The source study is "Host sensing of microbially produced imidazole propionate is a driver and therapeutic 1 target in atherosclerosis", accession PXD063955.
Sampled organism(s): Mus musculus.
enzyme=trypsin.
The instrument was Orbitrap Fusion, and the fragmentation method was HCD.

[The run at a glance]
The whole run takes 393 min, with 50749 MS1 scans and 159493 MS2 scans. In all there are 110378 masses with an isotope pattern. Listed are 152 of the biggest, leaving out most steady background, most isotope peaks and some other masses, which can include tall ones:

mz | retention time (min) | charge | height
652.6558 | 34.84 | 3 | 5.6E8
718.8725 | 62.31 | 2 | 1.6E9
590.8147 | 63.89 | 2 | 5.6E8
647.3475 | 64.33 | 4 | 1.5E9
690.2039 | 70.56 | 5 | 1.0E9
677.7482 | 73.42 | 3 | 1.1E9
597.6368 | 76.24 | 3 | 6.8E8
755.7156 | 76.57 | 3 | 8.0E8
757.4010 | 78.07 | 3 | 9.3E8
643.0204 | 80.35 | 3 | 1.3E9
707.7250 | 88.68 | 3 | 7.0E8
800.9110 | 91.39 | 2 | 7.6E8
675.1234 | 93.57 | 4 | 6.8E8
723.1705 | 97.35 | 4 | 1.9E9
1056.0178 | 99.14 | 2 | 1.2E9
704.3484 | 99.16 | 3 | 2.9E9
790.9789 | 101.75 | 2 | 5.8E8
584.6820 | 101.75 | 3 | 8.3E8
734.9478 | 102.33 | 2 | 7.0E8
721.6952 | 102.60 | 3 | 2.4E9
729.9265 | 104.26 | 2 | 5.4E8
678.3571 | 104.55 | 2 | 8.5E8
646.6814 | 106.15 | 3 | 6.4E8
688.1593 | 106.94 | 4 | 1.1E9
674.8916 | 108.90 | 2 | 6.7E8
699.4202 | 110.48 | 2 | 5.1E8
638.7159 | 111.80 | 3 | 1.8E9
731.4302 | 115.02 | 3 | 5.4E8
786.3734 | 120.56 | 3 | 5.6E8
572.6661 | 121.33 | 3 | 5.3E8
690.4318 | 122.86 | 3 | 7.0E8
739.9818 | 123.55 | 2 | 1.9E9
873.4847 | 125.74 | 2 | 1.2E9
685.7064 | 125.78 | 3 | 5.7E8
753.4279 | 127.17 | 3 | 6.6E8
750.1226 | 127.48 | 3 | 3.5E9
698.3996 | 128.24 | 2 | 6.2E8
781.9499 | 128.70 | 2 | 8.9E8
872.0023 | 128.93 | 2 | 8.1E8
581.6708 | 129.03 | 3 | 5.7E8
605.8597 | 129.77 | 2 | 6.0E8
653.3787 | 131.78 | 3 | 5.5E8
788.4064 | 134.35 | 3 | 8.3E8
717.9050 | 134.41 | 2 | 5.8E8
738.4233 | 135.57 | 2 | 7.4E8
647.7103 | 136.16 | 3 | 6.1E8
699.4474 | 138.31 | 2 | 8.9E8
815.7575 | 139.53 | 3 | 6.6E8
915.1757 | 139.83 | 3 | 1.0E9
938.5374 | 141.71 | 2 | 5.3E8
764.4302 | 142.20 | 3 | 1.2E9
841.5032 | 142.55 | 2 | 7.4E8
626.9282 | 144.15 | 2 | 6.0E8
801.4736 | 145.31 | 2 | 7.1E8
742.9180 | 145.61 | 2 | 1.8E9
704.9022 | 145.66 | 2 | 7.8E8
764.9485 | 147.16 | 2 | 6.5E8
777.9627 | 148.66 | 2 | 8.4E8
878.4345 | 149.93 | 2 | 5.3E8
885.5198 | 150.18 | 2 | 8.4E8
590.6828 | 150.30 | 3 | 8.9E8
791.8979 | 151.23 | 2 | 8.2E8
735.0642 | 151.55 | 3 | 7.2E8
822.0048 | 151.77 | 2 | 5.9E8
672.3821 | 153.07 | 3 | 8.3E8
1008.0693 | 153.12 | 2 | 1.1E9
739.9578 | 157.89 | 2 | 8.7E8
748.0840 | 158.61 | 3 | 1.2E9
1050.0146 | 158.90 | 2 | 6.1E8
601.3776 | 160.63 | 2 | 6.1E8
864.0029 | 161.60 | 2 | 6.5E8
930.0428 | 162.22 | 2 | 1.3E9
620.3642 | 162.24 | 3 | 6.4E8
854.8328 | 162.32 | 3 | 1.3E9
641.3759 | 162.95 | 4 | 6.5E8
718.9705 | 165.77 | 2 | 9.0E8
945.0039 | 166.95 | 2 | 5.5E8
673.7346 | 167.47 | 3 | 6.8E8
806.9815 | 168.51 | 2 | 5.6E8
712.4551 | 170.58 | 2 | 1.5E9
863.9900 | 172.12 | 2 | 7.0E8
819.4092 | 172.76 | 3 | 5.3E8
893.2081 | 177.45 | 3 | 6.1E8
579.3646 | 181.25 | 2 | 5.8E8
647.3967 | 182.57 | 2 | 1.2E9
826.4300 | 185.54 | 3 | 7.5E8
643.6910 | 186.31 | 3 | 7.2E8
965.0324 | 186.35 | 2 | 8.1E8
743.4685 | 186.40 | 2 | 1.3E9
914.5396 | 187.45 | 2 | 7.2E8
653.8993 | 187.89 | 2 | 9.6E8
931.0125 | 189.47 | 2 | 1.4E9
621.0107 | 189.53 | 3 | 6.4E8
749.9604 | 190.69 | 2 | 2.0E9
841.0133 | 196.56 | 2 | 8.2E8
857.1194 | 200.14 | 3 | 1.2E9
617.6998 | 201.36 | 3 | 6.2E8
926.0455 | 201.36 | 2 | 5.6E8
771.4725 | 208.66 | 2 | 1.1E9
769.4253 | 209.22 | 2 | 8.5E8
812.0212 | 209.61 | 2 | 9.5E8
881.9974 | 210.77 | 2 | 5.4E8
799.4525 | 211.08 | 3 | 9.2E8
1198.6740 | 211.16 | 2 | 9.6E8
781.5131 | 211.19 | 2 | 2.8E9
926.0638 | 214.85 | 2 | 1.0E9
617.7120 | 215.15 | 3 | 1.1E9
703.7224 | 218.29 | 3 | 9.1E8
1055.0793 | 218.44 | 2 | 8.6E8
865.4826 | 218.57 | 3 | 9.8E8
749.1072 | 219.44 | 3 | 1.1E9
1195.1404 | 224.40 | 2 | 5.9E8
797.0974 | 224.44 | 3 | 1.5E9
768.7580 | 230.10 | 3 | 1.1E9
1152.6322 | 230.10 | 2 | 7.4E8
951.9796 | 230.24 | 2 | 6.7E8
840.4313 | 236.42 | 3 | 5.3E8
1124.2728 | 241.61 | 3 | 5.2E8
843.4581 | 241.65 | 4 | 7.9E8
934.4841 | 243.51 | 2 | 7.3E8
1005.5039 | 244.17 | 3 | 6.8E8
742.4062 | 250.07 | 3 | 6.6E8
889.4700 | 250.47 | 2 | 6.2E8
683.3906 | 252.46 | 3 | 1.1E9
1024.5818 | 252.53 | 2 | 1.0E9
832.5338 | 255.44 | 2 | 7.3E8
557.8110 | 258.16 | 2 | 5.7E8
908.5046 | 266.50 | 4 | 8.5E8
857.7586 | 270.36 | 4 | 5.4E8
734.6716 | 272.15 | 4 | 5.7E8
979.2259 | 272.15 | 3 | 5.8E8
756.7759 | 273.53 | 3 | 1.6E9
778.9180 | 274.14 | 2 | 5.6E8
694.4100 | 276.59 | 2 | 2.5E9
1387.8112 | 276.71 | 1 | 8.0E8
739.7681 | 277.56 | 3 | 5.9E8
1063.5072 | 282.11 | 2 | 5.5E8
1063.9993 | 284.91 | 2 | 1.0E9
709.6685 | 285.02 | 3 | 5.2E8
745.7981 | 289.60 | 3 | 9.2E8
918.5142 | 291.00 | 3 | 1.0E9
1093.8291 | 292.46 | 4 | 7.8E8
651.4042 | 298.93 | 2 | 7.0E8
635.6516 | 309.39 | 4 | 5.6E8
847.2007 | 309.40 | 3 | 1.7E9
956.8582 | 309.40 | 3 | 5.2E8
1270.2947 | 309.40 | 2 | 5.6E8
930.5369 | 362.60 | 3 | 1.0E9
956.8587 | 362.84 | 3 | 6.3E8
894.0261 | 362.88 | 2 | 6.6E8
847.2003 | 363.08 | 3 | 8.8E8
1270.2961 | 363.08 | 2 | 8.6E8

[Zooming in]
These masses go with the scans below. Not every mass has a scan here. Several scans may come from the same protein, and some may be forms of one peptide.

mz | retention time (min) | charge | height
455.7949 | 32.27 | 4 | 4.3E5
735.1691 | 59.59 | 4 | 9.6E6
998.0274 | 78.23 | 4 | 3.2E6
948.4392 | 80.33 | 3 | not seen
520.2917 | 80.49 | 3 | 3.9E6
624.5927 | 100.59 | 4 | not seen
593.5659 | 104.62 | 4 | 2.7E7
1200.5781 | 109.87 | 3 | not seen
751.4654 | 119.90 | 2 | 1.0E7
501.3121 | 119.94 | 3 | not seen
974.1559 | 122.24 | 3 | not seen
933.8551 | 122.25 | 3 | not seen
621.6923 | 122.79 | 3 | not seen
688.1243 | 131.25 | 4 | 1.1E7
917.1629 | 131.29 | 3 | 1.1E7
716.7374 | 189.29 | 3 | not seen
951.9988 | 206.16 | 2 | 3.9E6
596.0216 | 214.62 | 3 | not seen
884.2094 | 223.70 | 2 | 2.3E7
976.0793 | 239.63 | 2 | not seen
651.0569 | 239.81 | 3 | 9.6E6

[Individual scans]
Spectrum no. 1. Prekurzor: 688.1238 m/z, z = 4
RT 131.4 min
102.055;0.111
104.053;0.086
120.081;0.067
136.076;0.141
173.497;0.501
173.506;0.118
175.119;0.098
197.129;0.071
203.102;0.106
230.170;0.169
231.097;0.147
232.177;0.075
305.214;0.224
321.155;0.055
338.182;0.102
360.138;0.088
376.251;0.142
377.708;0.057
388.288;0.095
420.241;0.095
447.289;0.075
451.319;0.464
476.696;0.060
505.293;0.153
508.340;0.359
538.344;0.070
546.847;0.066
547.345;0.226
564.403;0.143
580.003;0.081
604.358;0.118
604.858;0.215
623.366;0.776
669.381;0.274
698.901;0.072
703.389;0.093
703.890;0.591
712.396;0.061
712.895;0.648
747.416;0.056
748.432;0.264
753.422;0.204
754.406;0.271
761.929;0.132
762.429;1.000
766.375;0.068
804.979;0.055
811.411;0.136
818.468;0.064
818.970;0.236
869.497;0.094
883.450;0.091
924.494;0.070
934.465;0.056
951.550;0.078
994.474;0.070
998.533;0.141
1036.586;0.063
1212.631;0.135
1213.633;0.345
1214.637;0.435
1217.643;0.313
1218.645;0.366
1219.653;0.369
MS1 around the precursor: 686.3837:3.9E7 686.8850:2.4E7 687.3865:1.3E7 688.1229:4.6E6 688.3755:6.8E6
Matches:
#1 (+304.21)-AEVGK(+304.21)DESVITEEMN(+0.98)GK(+304.21), probability 0.99
Identified fragments: y1 = 451.32; y2 = 508.34; y3 = 623.37; y4 = 754.41; y4²⁺ = 377.71; y5 = 883.45; b1 = 376.25; b2 = 505.29; b3 = 604.36; b5²⁺ = 547.35; b6²⁺ = 604.86; b7²⁺ = 669.38; b8²⁺ = 712.90; b9²⁺ = 762.43; b10²⁺ = 818.97; b11²⁺ = 869.50; b13²⁺ = 998.53; y6-H2O = 994.47; b5-H2O²⁺ = 538.34; b8-H2O²⁺ = 703.89; b9-H2O²⁺ = 753.42; int(TE-CO) = 203.10; int(TE) = 231.10; int(TEE) = 360.14; immonium E = 102.06; immonium M = 104.05; intact tag = 305.21

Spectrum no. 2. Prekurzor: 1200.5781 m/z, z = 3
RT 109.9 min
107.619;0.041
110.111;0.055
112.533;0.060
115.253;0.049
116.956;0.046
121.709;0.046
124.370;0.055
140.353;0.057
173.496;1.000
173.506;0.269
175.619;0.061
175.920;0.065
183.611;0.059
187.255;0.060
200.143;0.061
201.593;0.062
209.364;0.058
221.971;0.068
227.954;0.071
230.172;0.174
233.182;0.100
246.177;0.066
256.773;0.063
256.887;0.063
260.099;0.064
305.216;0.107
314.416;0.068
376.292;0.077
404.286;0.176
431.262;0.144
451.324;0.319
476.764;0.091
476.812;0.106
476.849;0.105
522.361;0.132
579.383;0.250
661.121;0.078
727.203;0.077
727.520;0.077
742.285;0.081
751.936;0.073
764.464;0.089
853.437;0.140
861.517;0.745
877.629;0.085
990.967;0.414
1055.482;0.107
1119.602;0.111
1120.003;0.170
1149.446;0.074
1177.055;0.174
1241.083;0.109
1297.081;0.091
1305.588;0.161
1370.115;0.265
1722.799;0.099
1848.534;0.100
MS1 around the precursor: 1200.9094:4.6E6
Matches:
#1 (+304.21)-VTEGTIREEQEEC(+57.02)DEELEEEPGQGAK(+304.21), probability 0.90
Identified fragments: y1 = 451.32; y2 = 522.36; y3 = 579.38; y5 = 764.46; y6 = 861.52; y6²⁺ = 431.26; y8 = 1119.60; b1 = 404.29; b12²⁺ = 853.44; b14²⁺ = 990.97; b15²⁺ = 1055.48; b16²⁺ = 1120.00; b18²⁺ = 1241.08; b19²⁺ = 1305.59; b20²⁺ = 1370.12; b19-NH3²⁺ = 1297.08; a1 = 376.29; intact tag = 305.22

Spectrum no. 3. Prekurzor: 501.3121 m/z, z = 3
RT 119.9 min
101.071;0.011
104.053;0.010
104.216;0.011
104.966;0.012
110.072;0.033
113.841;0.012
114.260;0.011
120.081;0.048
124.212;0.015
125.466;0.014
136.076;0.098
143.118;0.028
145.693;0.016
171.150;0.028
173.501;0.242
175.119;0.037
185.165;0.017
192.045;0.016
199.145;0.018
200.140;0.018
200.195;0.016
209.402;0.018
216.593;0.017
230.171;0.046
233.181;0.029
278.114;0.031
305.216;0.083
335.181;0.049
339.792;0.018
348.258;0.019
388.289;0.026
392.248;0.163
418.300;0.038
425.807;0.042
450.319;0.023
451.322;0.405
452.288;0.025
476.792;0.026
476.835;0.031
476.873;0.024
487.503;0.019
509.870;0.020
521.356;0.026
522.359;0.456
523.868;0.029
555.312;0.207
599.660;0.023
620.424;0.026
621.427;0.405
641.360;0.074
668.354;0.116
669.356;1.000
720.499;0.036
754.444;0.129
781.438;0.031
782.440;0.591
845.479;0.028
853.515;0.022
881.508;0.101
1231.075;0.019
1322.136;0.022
Matches:
#1 (+304.21)-SYNLVVAK(+304.21), probability 0.99
Identified fragments: y1 = 451.32; y2 = 522.36; y3 = 621.43; y4 = 720.50; b1 = 392.25; b2 = 555.31; b3 = 669.36; b4 = 782.44; b5 = 881.51; a3 = 641.36; a4 = 754.44; a5 = 853.52; int(VV-CO) = 171.15; int(VV) = 199.15; int(YN) = 278.11; immonium Y = 136.08; intact tag = 305.22

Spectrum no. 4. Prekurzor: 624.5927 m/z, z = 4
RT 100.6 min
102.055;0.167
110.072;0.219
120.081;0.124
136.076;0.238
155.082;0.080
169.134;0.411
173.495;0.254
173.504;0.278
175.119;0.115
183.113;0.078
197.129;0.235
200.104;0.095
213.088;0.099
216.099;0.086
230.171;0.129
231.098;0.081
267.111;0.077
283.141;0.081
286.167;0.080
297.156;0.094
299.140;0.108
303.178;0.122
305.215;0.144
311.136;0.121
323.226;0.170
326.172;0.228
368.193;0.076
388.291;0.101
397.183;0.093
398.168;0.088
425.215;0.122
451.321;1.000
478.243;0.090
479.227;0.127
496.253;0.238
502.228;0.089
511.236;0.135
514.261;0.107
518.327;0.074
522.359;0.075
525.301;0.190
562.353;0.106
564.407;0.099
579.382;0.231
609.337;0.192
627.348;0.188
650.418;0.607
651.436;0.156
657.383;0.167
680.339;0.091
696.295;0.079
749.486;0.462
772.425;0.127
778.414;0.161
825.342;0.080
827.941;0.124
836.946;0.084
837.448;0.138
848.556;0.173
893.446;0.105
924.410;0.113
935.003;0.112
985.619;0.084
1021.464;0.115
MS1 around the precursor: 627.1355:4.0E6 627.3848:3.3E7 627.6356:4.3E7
Matches:
#1 QAGASVLPVETEAQEHVVAQK(+304.21), probability 0.99
Identified fragments: y1 = 451.32; y2 = 579.38; y3 = 650.42; y4 = 749.49; y5 = 848.56; y6 = 985.62; y9²⁺ = 657.38; y11²⁺ = 772.43; y12²⁺ = 836.95; y14²⁺ = 935.00; b2 = 200.10; b6 = 514.26; b7 = 627.35; y2-NH3 = 562.35; y12-H2O²⁺ = 827.94; b4-NH3 = 311.14; b5-H2O = 397.18; b5-NH3 = 398.17; b6-H2O = 496.25; b7-H2O = 609.34; int(PV-CO) = 169.13; int(PV) = 197.13; int(ET-H2O) = 213.09; int(GAS) = 216.10; int(ET) = 231.10; int(EH) = 267.11; int(PVE) = 326.17; immonium E = 102.06; immonium H = 110.07; intact tag = 305.22; y12²⁺+i = 837.45

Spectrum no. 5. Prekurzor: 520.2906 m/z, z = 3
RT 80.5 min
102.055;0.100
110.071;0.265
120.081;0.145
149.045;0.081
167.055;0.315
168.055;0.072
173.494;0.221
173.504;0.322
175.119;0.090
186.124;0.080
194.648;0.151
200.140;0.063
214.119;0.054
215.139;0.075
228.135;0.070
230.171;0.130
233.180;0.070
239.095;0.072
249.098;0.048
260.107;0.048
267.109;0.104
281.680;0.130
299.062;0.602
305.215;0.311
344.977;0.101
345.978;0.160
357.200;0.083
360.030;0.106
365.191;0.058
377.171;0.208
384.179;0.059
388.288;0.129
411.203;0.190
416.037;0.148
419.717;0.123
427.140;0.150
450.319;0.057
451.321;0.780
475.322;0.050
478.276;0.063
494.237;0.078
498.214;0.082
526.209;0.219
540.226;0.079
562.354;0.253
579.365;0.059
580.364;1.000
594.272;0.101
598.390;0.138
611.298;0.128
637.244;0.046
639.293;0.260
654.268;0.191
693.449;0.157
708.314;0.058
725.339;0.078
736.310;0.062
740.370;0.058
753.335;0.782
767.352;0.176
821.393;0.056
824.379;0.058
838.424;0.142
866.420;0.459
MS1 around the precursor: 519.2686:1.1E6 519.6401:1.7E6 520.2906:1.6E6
Matches:
#1 VC(+57.02)EHLNLLEK(+304.21), probability 0.99
Identified fragments: y1 = 451.32; y2 = 580.36; y3 = 693.45; b2 = 260.11; b4 = 526.21; b5 = 639.29; b6 = 753.34; b6²⁺ = 377.17; b7 = 866.42; y2-H2O = 562.35; y2-H2O²⁺ = 281.68; b6-NH3 = 736.31; a4 = 498.21; a5 = 611.30; a6 = 725.34; a7 = 838.42; int(LN-CO) = 200.14; int(LN) = 228.14; int(EH-H2O) = 249.10; int(EH) = 267.11; int(HLN) = 365.19; int(C(+57.02)EH) = 427.14; int(HLNL) = 478.28; int(EHLN) = 494.24; int(C(+57.02)EHL) = 540.23; immonium E = 102.06; immonium H = 110.07; intact tag = 305.22

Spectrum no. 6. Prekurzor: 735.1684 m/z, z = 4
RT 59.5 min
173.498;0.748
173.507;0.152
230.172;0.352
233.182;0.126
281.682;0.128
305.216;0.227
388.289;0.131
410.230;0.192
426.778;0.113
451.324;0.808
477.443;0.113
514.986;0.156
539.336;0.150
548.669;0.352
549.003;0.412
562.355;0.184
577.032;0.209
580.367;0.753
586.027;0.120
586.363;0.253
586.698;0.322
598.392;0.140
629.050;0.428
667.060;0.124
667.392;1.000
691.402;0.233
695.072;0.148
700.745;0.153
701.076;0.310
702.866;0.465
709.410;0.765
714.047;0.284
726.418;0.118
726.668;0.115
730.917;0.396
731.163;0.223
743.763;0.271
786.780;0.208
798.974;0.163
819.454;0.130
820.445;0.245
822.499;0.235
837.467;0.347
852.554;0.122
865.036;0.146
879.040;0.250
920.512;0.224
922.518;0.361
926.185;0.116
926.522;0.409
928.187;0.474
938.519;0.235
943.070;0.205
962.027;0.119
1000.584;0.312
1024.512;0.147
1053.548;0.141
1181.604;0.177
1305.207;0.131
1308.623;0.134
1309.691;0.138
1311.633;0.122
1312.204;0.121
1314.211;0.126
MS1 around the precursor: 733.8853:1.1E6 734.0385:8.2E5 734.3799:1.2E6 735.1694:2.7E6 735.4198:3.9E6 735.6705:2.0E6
Matches:
#1 (+304.21)-K(+304.21)DK(+304.21)EETIQDTQEEK(+304.21), probability 0.99
Identified fragments: y1 = 451.32; y2 = 580.37; y3 = 709.41; y4 = 837.47; y5 = 938.52; y6 = 1053.55; y7 = 1181.60; b2 = 852.55; b2²⁺ = 426.78; b5³⁺ = 514.99; b6²⁺ = 822.50; b6³⁺ = 548.67; b7²⁺ = 879.04; b7³⁺ = 586.36; b8²⁺ = 943.07; b8³⁺ = 629.05; b9²⁺ = 1000.58; b9³⁺ = 667.39; b10³⁺ = 701.08; b11³⁺ = 743.76; b12³⁺ = 786.78; y2-H2O = 562.36; y2-H2O²⁺ = 281.68; y3-H2O = 691.40; y4-H2O = 819.45; y4-NH3 = 820.45; y4-H2O²⁺ = 410.23; y5-H2O = 920.51; precursor-NH3⁴⁺ = 730.92; intact tag = 305.22; b6³⁺+i = 549.00; b7³⁺+i = 586.70; precursor-NH3⁴⁺+i = 731.16

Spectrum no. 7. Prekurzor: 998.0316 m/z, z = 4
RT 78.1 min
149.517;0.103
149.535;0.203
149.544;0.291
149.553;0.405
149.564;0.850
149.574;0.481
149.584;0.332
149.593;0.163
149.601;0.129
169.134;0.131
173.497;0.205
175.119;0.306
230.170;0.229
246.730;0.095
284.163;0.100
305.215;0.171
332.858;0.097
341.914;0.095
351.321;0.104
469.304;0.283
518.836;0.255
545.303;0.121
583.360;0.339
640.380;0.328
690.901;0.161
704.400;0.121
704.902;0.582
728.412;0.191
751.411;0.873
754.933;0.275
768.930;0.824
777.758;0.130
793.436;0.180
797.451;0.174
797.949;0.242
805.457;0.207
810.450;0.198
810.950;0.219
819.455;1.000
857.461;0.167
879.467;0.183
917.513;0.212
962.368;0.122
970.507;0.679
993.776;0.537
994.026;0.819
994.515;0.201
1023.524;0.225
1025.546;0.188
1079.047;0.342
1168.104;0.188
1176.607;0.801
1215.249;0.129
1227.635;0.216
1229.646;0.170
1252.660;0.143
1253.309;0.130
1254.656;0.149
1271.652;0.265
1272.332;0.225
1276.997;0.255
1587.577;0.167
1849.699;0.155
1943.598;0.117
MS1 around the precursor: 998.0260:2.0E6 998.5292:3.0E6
Matches:
#1 (+304.21)-AK(+304.21)EVENEQTPVSEPEEEK(+304.21)GSQPGPPVER, probability 0.99
Identified fragments: y1 = 175.12; y7 = 751.41; y8 = 879.47; y10 = 1023.52; y11²⁺ = 728.41; y13²⁺ = 857.46; y15²⁺ = 970.51; y19²⁺ = 1176.61; b3²⁺ = 469.30; b4²⁺ = 518.84; b5²⁺ = 583.36; b6²⁺ = 640.38; b7²⁺ = 704.90; b8²⁺ = 768.93; b9²⁺ = 819.46; b11²⁺ = 917.51; b13²⁺ = 1025.55; b27³⁺ = 1272.33; b9-H2O²⁺ = 810.45; precursor-NH3⁴⁺ = 993.78; int(PVS) = 284.16; intact tag = 305.22; b9-H2O²⁺+i = 810.95; precursor-NH3⁴⁺+i = 994.03

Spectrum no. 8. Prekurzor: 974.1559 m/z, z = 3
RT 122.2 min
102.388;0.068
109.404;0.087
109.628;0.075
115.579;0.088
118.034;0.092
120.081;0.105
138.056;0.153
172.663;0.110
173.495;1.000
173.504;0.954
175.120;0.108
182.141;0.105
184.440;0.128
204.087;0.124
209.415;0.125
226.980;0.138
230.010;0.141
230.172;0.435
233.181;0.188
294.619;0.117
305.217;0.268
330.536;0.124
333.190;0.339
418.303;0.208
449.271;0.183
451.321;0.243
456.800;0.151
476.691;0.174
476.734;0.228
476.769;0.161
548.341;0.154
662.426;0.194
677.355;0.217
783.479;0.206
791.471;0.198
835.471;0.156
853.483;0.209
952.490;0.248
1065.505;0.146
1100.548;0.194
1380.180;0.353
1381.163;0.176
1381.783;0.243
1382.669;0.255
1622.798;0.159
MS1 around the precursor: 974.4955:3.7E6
Matches:
#1 (+304.21)-LLMENTYEGPDSQK(+304.21)EEDASR, probability 0.90
Identified fragments: y1 = 175.12; y3 = 333.19; y9²⁺ = 677.36; y12 = 1622.80; y16²⁺ = 1065.51; b1 = 418.30; b3 = 662.43; b4 = 791.47; intact tag = 305.22

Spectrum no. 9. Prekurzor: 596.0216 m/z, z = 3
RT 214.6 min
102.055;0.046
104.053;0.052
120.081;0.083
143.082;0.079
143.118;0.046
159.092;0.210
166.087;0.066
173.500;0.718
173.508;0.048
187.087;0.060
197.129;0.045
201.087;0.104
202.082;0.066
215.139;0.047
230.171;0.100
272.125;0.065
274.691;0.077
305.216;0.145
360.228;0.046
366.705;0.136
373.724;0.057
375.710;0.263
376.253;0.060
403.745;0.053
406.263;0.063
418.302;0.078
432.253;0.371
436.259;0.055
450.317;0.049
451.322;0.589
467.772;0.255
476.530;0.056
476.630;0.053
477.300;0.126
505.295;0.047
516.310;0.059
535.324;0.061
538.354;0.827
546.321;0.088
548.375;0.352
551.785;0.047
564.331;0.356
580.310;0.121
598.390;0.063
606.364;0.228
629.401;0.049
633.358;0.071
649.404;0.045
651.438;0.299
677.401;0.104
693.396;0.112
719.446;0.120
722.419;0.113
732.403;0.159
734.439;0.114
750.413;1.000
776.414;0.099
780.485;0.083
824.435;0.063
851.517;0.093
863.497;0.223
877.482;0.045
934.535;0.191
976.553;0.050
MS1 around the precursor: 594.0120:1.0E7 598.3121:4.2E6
Matches:
#1 (+304.21)-TASWLAAELSK(+304.21) with an M+1 precursor, probability 0.90
#2 (+304.21)-MVALSTSMLPK(+304.21), probability 0.05
The evidence is split between these peptides.
Identified fragments, taking the likeliest candidate: y1 = 451.32; y2 = 538.35; y3 = 651.44; y4 = 780.49; y5 = 851.52; b1 = 406.26; b2 = 477.30; b3 = 564.33; b4 = 750.41; b5 = 863.50; b6 = 934.54; b3-H2O = 546.32; b4-H2O = 732.40; a4 = 722.42; int(AA) = 143.08; int(AE) = 201.09; int(AAE) = 272.13; immonium E = 102.06; immonium W = 159.09; intact tag = 305.22

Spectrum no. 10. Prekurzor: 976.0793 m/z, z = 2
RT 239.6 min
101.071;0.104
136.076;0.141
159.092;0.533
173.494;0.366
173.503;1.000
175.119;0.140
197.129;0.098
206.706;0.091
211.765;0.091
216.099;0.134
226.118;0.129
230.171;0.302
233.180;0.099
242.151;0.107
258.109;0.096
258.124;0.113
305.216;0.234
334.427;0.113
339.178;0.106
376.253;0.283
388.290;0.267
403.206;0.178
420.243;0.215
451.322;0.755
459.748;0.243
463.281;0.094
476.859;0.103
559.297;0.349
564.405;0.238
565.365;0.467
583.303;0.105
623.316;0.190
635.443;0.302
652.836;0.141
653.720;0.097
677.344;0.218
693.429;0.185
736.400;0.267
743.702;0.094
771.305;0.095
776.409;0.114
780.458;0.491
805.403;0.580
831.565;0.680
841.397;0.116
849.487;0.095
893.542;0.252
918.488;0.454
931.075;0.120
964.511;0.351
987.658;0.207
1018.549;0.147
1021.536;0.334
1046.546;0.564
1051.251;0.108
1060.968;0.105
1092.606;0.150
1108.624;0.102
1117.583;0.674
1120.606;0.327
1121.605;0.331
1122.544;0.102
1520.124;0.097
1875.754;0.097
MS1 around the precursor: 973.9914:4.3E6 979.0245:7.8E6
Matches:
#1 (+304.21)-ASC(+57.02)LLDGVPVALK(+304.21), probability 0.99
Identified fragments: y1 = 451.32; y2 = 564.41; y3 = 635.44; y5 = 831.57; y7 = 987.66; b1 = 376.25; b2 = 463.28; b3 = 623.32; b4 = 736.40; b5 = 849.49; b6 = 964.51; b7 = 1021.54; b8 = 1120.61; a8 = 1092.61; intact tag = 305.22; b8+i = 1121.61
Probably co-isolated: (+304.21)-DQEQLQAWESEGLSQISQNK(+304.21)/3 at m/z 976.17, with y2 = 565.37; b3 = 677.34; y4 = 780.46; b4 = 805.40; y5 = 893.54; b5 = 918.49; b6 = 1046.55; y7 = 1108.62; b7 = 1117.58

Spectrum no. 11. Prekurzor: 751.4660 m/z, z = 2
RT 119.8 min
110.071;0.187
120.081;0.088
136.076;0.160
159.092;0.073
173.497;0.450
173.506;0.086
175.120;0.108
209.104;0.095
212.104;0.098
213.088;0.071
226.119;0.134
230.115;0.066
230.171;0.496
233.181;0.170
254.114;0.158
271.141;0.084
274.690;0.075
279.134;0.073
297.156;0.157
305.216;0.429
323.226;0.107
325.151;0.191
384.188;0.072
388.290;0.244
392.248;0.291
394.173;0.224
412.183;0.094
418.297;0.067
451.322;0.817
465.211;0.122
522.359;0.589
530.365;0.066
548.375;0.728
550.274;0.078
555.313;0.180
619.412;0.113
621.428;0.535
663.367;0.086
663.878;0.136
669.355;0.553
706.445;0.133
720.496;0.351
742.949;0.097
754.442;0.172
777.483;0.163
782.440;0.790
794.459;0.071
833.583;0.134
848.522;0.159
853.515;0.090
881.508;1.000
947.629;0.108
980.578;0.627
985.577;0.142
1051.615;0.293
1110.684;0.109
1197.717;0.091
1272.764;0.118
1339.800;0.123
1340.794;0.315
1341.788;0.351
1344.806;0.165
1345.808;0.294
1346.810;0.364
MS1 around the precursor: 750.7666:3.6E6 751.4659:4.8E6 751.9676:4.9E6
Same neutral mass as scan 3, in a different charge state and at about the same time. Recurring here: that scan's b2, b3, b4, b5, y1, y2, y3 and y4.
Matches:
#1 (+304.21)-SYNLVVAK(+304.21), probability 0.99
Identified fragments: y1 = 451.32; y2 = 522.36; y3 = 621.43; y4 = 720.50; y5 = 833.58; y6 = 947.63; y7 = 1110.68; b1 = 392.25; b2 = 555.31; b3 = 669.36; b4 = 782.44; b5 = 881.51; b6 = 980.58; b7 = 1051.62; a4 = 754.44; a5 = 853.52; precursor-NH3²⁺ = 742.95; immonium Y = 136.08; intact tag = 305.22

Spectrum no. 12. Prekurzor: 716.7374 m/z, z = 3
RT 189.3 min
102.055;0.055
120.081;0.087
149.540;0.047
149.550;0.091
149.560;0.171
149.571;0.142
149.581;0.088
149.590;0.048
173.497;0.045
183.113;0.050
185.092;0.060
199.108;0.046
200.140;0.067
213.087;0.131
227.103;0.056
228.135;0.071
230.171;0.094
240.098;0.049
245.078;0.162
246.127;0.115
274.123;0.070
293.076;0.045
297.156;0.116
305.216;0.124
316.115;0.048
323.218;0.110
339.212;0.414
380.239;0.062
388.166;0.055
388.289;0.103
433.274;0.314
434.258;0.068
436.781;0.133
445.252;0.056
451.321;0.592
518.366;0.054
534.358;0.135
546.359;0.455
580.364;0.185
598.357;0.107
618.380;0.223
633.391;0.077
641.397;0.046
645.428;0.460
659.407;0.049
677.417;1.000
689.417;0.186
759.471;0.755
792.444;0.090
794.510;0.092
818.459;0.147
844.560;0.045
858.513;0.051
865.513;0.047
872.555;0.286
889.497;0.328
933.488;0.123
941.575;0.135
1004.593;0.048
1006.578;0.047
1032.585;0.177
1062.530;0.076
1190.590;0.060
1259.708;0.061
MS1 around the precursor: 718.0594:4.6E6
Matches:
#1 (+304.21)-QLVNIC(+57.02)INPDPEK(+304.21), probability 0.99
Identified fragments: y1 = 451.32; y2 = 580.36; y3 = 677.42; y3²⁺ = 339.21; y4 = 792.44; y5 = 889.50; y5²⁺ = 445.25; b1 = 433.27; b2 = 546.36; b3 = 645.43; b4 = 759.47; b5 = 872.56; b6 = 1032.59; b8 = 1259.71; y3-H2O = 659.41; a2 = 518.37; a5 = 844.56; a6 = 1004.59; int(PD-CO) = 185.09; int(PE-CO) = 199.11; int(NI-CO) = 200.14; int(PD) = 213.09; int(PE) = 227.10; int(NI) = 228.14; int(IC(+57.02)-CO) = 246.13; int(IC(+57.02)) = 274.12; int(NIC(+57.02)) = 388.17; immonium E = 102.06; intact tag = 305.22

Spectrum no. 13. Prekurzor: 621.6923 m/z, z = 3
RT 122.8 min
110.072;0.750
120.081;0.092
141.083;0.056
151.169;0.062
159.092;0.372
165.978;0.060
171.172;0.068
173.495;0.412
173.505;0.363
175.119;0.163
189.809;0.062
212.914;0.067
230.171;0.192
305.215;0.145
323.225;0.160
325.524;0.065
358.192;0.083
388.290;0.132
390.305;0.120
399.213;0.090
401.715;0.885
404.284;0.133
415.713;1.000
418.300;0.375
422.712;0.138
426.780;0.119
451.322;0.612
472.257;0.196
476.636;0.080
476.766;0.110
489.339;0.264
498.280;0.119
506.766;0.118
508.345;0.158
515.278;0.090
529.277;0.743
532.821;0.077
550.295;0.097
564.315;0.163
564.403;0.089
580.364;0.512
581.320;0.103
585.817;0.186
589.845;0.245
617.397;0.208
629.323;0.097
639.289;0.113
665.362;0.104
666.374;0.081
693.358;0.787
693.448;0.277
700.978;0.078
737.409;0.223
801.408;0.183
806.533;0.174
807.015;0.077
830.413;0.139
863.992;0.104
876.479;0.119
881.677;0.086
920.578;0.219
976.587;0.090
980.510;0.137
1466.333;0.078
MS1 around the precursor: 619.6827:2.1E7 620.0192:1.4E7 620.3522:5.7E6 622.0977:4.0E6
Compared with scan 5, this peptide measures about 304.21 Da heavier. Shared peaks include scan 5's y1, y2 and y3. Shifted by that mass, divided by the ion's charge: scan 5's b2 to 564.32, b4 to 830.41, b6²⁺ to 529.28.
Matches:
#1 (+304.21)-VC(+57.02)EHLNLLEK(+304.21), probability 0.99
Identified fragments: y1 = 451.32; y2 = 580.36; y3 = 693.45; y4 = 806.53; y5 = 920.58; b1 = 404.28; b2 = 564.32; b3 = 693.36; b4 = 830.41; b4²⁺ = 415.71; b5²⁺ = 472.26; b6²⁺ = 529.28; b7²⁺ = 585.82; a3 = 665.36; immonium H = 110.07; intact tag = 305.22

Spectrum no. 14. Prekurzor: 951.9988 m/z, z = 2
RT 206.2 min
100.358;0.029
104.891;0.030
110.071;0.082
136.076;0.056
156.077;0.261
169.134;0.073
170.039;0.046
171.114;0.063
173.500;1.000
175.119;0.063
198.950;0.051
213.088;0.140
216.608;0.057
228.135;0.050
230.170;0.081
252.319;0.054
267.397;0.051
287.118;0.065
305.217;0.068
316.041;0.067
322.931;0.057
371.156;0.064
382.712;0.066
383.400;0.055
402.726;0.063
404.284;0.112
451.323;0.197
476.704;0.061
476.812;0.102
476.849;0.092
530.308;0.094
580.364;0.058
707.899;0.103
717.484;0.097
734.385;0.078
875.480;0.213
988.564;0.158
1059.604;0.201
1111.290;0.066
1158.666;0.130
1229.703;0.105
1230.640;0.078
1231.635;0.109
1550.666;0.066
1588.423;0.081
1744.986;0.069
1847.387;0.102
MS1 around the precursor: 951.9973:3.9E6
Matches:
#1 (+304.21)-EIQEAIAVANATTMH, probability 0.99
Identified fragments: y1 = 156.08; y2 = 287.12; b5 = 875.48; b6 = 988.56; b7 = 1059.60; b8 = 1158.67; b9 = 1229.70; immonium H = 110.07; intact tag = 305.22

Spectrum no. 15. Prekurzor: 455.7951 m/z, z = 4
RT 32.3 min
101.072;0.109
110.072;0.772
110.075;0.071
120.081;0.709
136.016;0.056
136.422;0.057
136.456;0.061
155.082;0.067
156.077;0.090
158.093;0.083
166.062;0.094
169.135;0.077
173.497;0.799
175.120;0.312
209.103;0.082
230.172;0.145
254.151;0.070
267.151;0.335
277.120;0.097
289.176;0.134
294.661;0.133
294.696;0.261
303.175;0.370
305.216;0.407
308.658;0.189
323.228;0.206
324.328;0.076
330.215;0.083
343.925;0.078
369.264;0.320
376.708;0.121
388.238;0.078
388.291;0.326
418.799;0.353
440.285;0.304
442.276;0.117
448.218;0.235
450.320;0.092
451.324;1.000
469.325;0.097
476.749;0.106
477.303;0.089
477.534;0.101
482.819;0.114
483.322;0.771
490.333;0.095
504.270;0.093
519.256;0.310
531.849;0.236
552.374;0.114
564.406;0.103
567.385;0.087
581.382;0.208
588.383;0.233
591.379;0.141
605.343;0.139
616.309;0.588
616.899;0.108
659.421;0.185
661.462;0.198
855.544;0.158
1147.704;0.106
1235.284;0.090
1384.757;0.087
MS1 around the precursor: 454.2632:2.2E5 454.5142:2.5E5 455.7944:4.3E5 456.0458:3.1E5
Matches:
#1 (+304.21)-K(+304.21)VEPVAHK(+304.21), probability 0.99
Identified fragments: y1 = 451.32; y2 = 588.38; y2²⁺ = 294.70; y3 = 659.42; y3²⁺ = 330.22; y5 = 855.54; b1²⁺ = 369.26; b2²⁺ = 418.80; b3²⁺ = 483.32; b4²⁺ = 531.85; b5²⁺ = 581.38; b6²⁺ = 616.90; immonium H = 110.07; intact tag = 305.22

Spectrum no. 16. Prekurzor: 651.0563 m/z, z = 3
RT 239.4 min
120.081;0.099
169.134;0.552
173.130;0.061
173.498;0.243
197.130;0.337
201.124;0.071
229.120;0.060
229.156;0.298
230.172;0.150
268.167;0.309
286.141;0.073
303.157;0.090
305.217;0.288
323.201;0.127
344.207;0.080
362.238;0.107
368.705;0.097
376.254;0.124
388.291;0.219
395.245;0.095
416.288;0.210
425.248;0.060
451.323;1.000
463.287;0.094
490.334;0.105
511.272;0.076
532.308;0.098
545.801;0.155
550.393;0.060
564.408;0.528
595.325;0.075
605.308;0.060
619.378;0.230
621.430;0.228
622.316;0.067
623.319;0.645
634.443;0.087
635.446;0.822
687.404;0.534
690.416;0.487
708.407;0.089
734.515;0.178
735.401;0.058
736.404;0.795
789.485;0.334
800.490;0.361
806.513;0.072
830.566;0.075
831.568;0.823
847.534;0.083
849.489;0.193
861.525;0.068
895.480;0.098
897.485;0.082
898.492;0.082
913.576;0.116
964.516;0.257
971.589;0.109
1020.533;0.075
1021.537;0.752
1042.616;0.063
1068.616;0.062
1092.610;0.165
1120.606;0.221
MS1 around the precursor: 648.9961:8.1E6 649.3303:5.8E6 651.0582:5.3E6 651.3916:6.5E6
The same neutral mass as scan 10, at another charge and at about the same time. Shared peaks include that scan's b5, b6, b7, b8, y1, y2, y3 and y5.
Matches:
#1 (+304.21)-ASC(+57.02)LLDGVPVALK(+304.21), probability 0.99
Identified fragments: y1 = 451.32; y2 = 564.41; y3 = 635.45; y4 = 734.52; y5 = 831.57; y5²⁺ = 416.29; b1 = 376.25; b2 = 463.29; b3 = 623.32; b4 = 736.40; b5 = 849.49; b6 = 964.52; b7 = 1021.54; b8 = 1120.61; b3-H2O = 605.31; a3 = 595.33; a4 = 708.41; a8 = 1092.61; int(VP-CO) = 169.13; int(VP) = 197.13; int(LD-CO) = 201.12; int(LD) = 229.12; int(PVA) = 268.17; int(LDG) = 286.14; intact tag = 305.22

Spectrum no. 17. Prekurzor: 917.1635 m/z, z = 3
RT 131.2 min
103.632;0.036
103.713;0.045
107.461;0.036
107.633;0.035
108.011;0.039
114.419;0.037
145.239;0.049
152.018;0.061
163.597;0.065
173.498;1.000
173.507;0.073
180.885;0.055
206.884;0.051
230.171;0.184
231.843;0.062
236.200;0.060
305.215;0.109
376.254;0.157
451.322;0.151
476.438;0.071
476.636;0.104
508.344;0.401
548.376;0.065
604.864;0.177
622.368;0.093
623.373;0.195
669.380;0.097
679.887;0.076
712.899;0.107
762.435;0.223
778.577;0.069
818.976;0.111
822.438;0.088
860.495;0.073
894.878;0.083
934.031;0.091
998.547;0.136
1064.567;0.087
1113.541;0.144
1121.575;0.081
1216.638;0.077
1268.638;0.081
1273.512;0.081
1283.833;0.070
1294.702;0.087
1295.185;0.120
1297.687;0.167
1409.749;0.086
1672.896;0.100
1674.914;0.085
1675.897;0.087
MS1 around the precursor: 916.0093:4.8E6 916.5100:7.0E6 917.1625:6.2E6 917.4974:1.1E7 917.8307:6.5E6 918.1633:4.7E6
Same neutral mass as scan 1, in a different charge state and at about the same time. Recurring here: scan 1's b7²⁺, b8²⁺, b9²⁺, b10²⁺, b13²⁺, y1, y2 and y3.
Matches:
#1 (+304.21)-AEVGK(+304.21)DESVITEEMN(+0.98)GK(+304.21), probability 0.99
Identified fragments: y1 = 451.32; y2 = 508.34; y3 = 623.37; y7 = 1113.54; b1 = 376.25; b6²⁺ = 604.86; b7²⁺ = 669.38; b8²⁺ = 712.90; b9²⁺ = 762.44; b10²⁺ = 818.98; b12²⁺ = 934.03; b13²⁺ = 998.55; b15²⁺ = 1121.58; y14-H2O²⁺ = 1064.57; b11-H2O²⁺ = 860.50; intact tag = 305.22

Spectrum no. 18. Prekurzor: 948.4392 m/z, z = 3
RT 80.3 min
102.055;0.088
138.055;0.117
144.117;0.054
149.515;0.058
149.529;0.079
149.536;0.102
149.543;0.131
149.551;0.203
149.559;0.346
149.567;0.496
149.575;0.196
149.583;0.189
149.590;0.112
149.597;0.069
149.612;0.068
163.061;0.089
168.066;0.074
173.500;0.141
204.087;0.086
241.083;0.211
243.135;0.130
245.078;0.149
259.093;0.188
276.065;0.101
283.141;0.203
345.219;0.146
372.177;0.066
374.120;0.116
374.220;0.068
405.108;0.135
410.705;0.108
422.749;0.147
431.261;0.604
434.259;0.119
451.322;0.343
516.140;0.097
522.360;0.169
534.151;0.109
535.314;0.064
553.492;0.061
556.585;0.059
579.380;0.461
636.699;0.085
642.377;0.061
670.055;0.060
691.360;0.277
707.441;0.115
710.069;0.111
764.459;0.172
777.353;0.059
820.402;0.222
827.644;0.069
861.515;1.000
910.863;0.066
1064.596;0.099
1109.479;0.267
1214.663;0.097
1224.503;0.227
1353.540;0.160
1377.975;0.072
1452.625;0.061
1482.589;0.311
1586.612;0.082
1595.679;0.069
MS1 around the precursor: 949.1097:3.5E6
Compared with scan 2, this peptide measures about 756.42 Da lighter. Recurring here: scan 2's y1, y2, y3, y5, y6 and y6²⁺.
Matches:
#1 (+304.21)-EEQEEC(+57.02)DEELEEEPGQGAK(+304.21), probability 0.99
Identified fragments: y1 = 451.32; y2 = 522.36; y3 = 579.38; y4 = 707.44; y5 = 764.46; y6 = 861.52; y6²⁺ = 431.26; b1 = 434.26; b3 = 691.36; b4 = 820.40; b6 = 1109.48; b7 = 1224.50; b8 = 1353.54; b9 = 1482.59; b10 = 1595.68; y5-NH3²⁺ = 374.22; y6-NH3²⁺ = 422.75; int(EE-H2O) = 241.08; int(EL) = 243.14; int(DE) = 245.08; int(EE) = 259.09; int(C(+57.02)D) = 276.07; int(PGQ) = 283.14; int(EEL) = 372.18; int(DEE) = 374.12; int(EC(+57.02)D) = 405.11; int(EEC(+57.02)D) = 534.15; immonium E = 102.06

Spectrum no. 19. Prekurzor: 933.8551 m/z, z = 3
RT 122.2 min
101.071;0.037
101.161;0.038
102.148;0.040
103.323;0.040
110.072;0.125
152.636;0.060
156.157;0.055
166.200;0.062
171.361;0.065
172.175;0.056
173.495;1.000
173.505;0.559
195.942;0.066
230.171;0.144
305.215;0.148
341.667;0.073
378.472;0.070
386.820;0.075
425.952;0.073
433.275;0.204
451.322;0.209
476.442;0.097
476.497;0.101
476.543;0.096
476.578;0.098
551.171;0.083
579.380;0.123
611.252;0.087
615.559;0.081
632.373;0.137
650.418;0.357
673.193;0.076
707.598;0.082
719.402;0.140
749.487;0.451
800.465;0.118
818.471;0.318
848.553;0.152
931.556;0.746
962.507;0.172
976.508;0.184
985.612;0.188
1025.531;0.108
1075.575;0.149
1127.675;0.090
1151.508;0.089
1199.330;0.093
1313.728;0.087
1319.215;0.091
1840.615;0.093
Against scan 4, this peptide measures about 304.20 Da heavier. Recurring here: scan 4's y1, y2, y3, y4, y5 and y6. Shifted by that mass: scan 4's b6 to 818.47, b7 to 931.56.
Matches:
#1 (+304.21)-QAGASVLPVETEAQEHVVAQK(+304.21), probability 0.99
Identified fragments: y1 = 451.32; y2 = 579.38; y3 = 650.42; y4 = 749.49; y5 = 848.55; y6 = 985.61; b1 = 433.28; b4 = 632.37; b5 = 719.40; b6 = 818.47; b7 = 931.56; b9 = 1127.68; b16²⁺ = 976.51; b18²⁺ = 1075.58; b6-H2O = 800.47; immonium Q = 101.07; immonium H = 110.07; intact tag = 305.22

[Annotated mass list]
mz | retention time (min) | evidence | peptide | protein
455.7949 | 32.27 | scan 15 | (+304.21)-K(+304.21)VEPVAHK(+304.21) | Epb41l2
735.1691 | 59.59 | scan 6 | (+304.21)-K(+304.21)DK(+304.21)EETIQDTQEEK(+304.21) | Epb41l2
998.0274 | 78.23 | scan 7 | (+304.21)-AK(+304.21)EVENEQTPVSEPEEEK(+304.21)GSQPGPPVER | Epb41l2
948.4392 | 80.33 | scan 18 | (+304.21)-EEQEEC(+57.02)DEELEEEPGQGAK(+304.21) | Epb41l2
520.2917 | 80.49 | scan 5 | VC(+57.02)EHLNLLEK(+304.21) | Epb41l2 (or a close relative)
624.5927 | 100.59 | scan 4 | QAGASVLPVETEAQEHVVAQK(+304.21) | Epb41l2
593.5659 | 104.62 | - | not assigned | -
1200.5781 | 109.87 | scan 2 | (+304.21)-VTEGTIREEQEEC(+57.02)DEELEEEPGQGAK(+304.21) | Epb41l2
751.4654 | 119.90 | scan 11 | (+304.21)-SYNLVVAK(+304.21) | Epb41l2
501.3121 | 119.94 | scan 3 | (+304.21)-SYNLVVAK(+304.21) | Epb41l2
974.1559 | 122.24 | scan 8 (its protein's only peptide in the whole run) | (+304.21)-LLMENTYEGPDSQK(+304.21)EEDASR | DSCC1 (rests on one peptide)
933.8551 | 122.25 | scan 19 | (+304.21)-QAGASVLPVETEAQEHVVAQK(+304.21) | Epb41l2
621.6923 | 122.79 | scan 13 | (+304.21)-VC(+57.02)EHLNLLEK(+304.21) | Epb41l2 (or a close relative)
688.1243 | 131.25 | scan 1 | (+304.21)-AEVGK(+304.21)DESVITEEMN(+0.98)GK(+304.21) | Epb41l2
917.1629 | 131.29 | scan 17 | (+304.21)-AEVGK(+304.21)DESVITEEMN(+0.98)GK(+304.21) | Epb41l2
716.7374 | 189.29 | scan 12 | (+304.21)-QLVNIC(+57.02)INPDPEK(+304.21) | Nek7
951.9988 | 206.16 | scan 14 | (+304.21)-EIQEAIAVANATTMH | Qrich1
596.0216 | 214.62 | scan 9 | (+304.21)-TASWLAAELSK(+304.21) with an M+1 precursor | Ddx19a
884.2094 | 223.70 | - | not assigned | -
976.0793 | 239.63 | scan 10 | (+304.21)-ASC(+57.02)LLDGVPVALK(+304.21) | Nek7
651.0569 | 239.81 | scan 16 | (+304.21)-ASC(+57.02)LLDGVPVALK(+304.21) | Nek7

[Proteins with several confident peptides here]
- Scans 1, 2, 3, 4, 5, 6, 7, 11, 13, 15, 17, 18 and 19: 9 peptides of Band 4.1-like protein 2 (Epb41l2, O70318). These scans cover residues 27-54, 86-93, 164-177, 240-249, 679-695, 708-715, 744-769 and 785-805 of its 988 residues. 1 of the peptides could also come from a close relative.
- Scans 10, 12 and 16: 2 peptides of Serine/threonine-protein kinase Nek7 (Nek7, Q9ES74). These scans cover residues 51-63 and 269-281 of its 302 residues.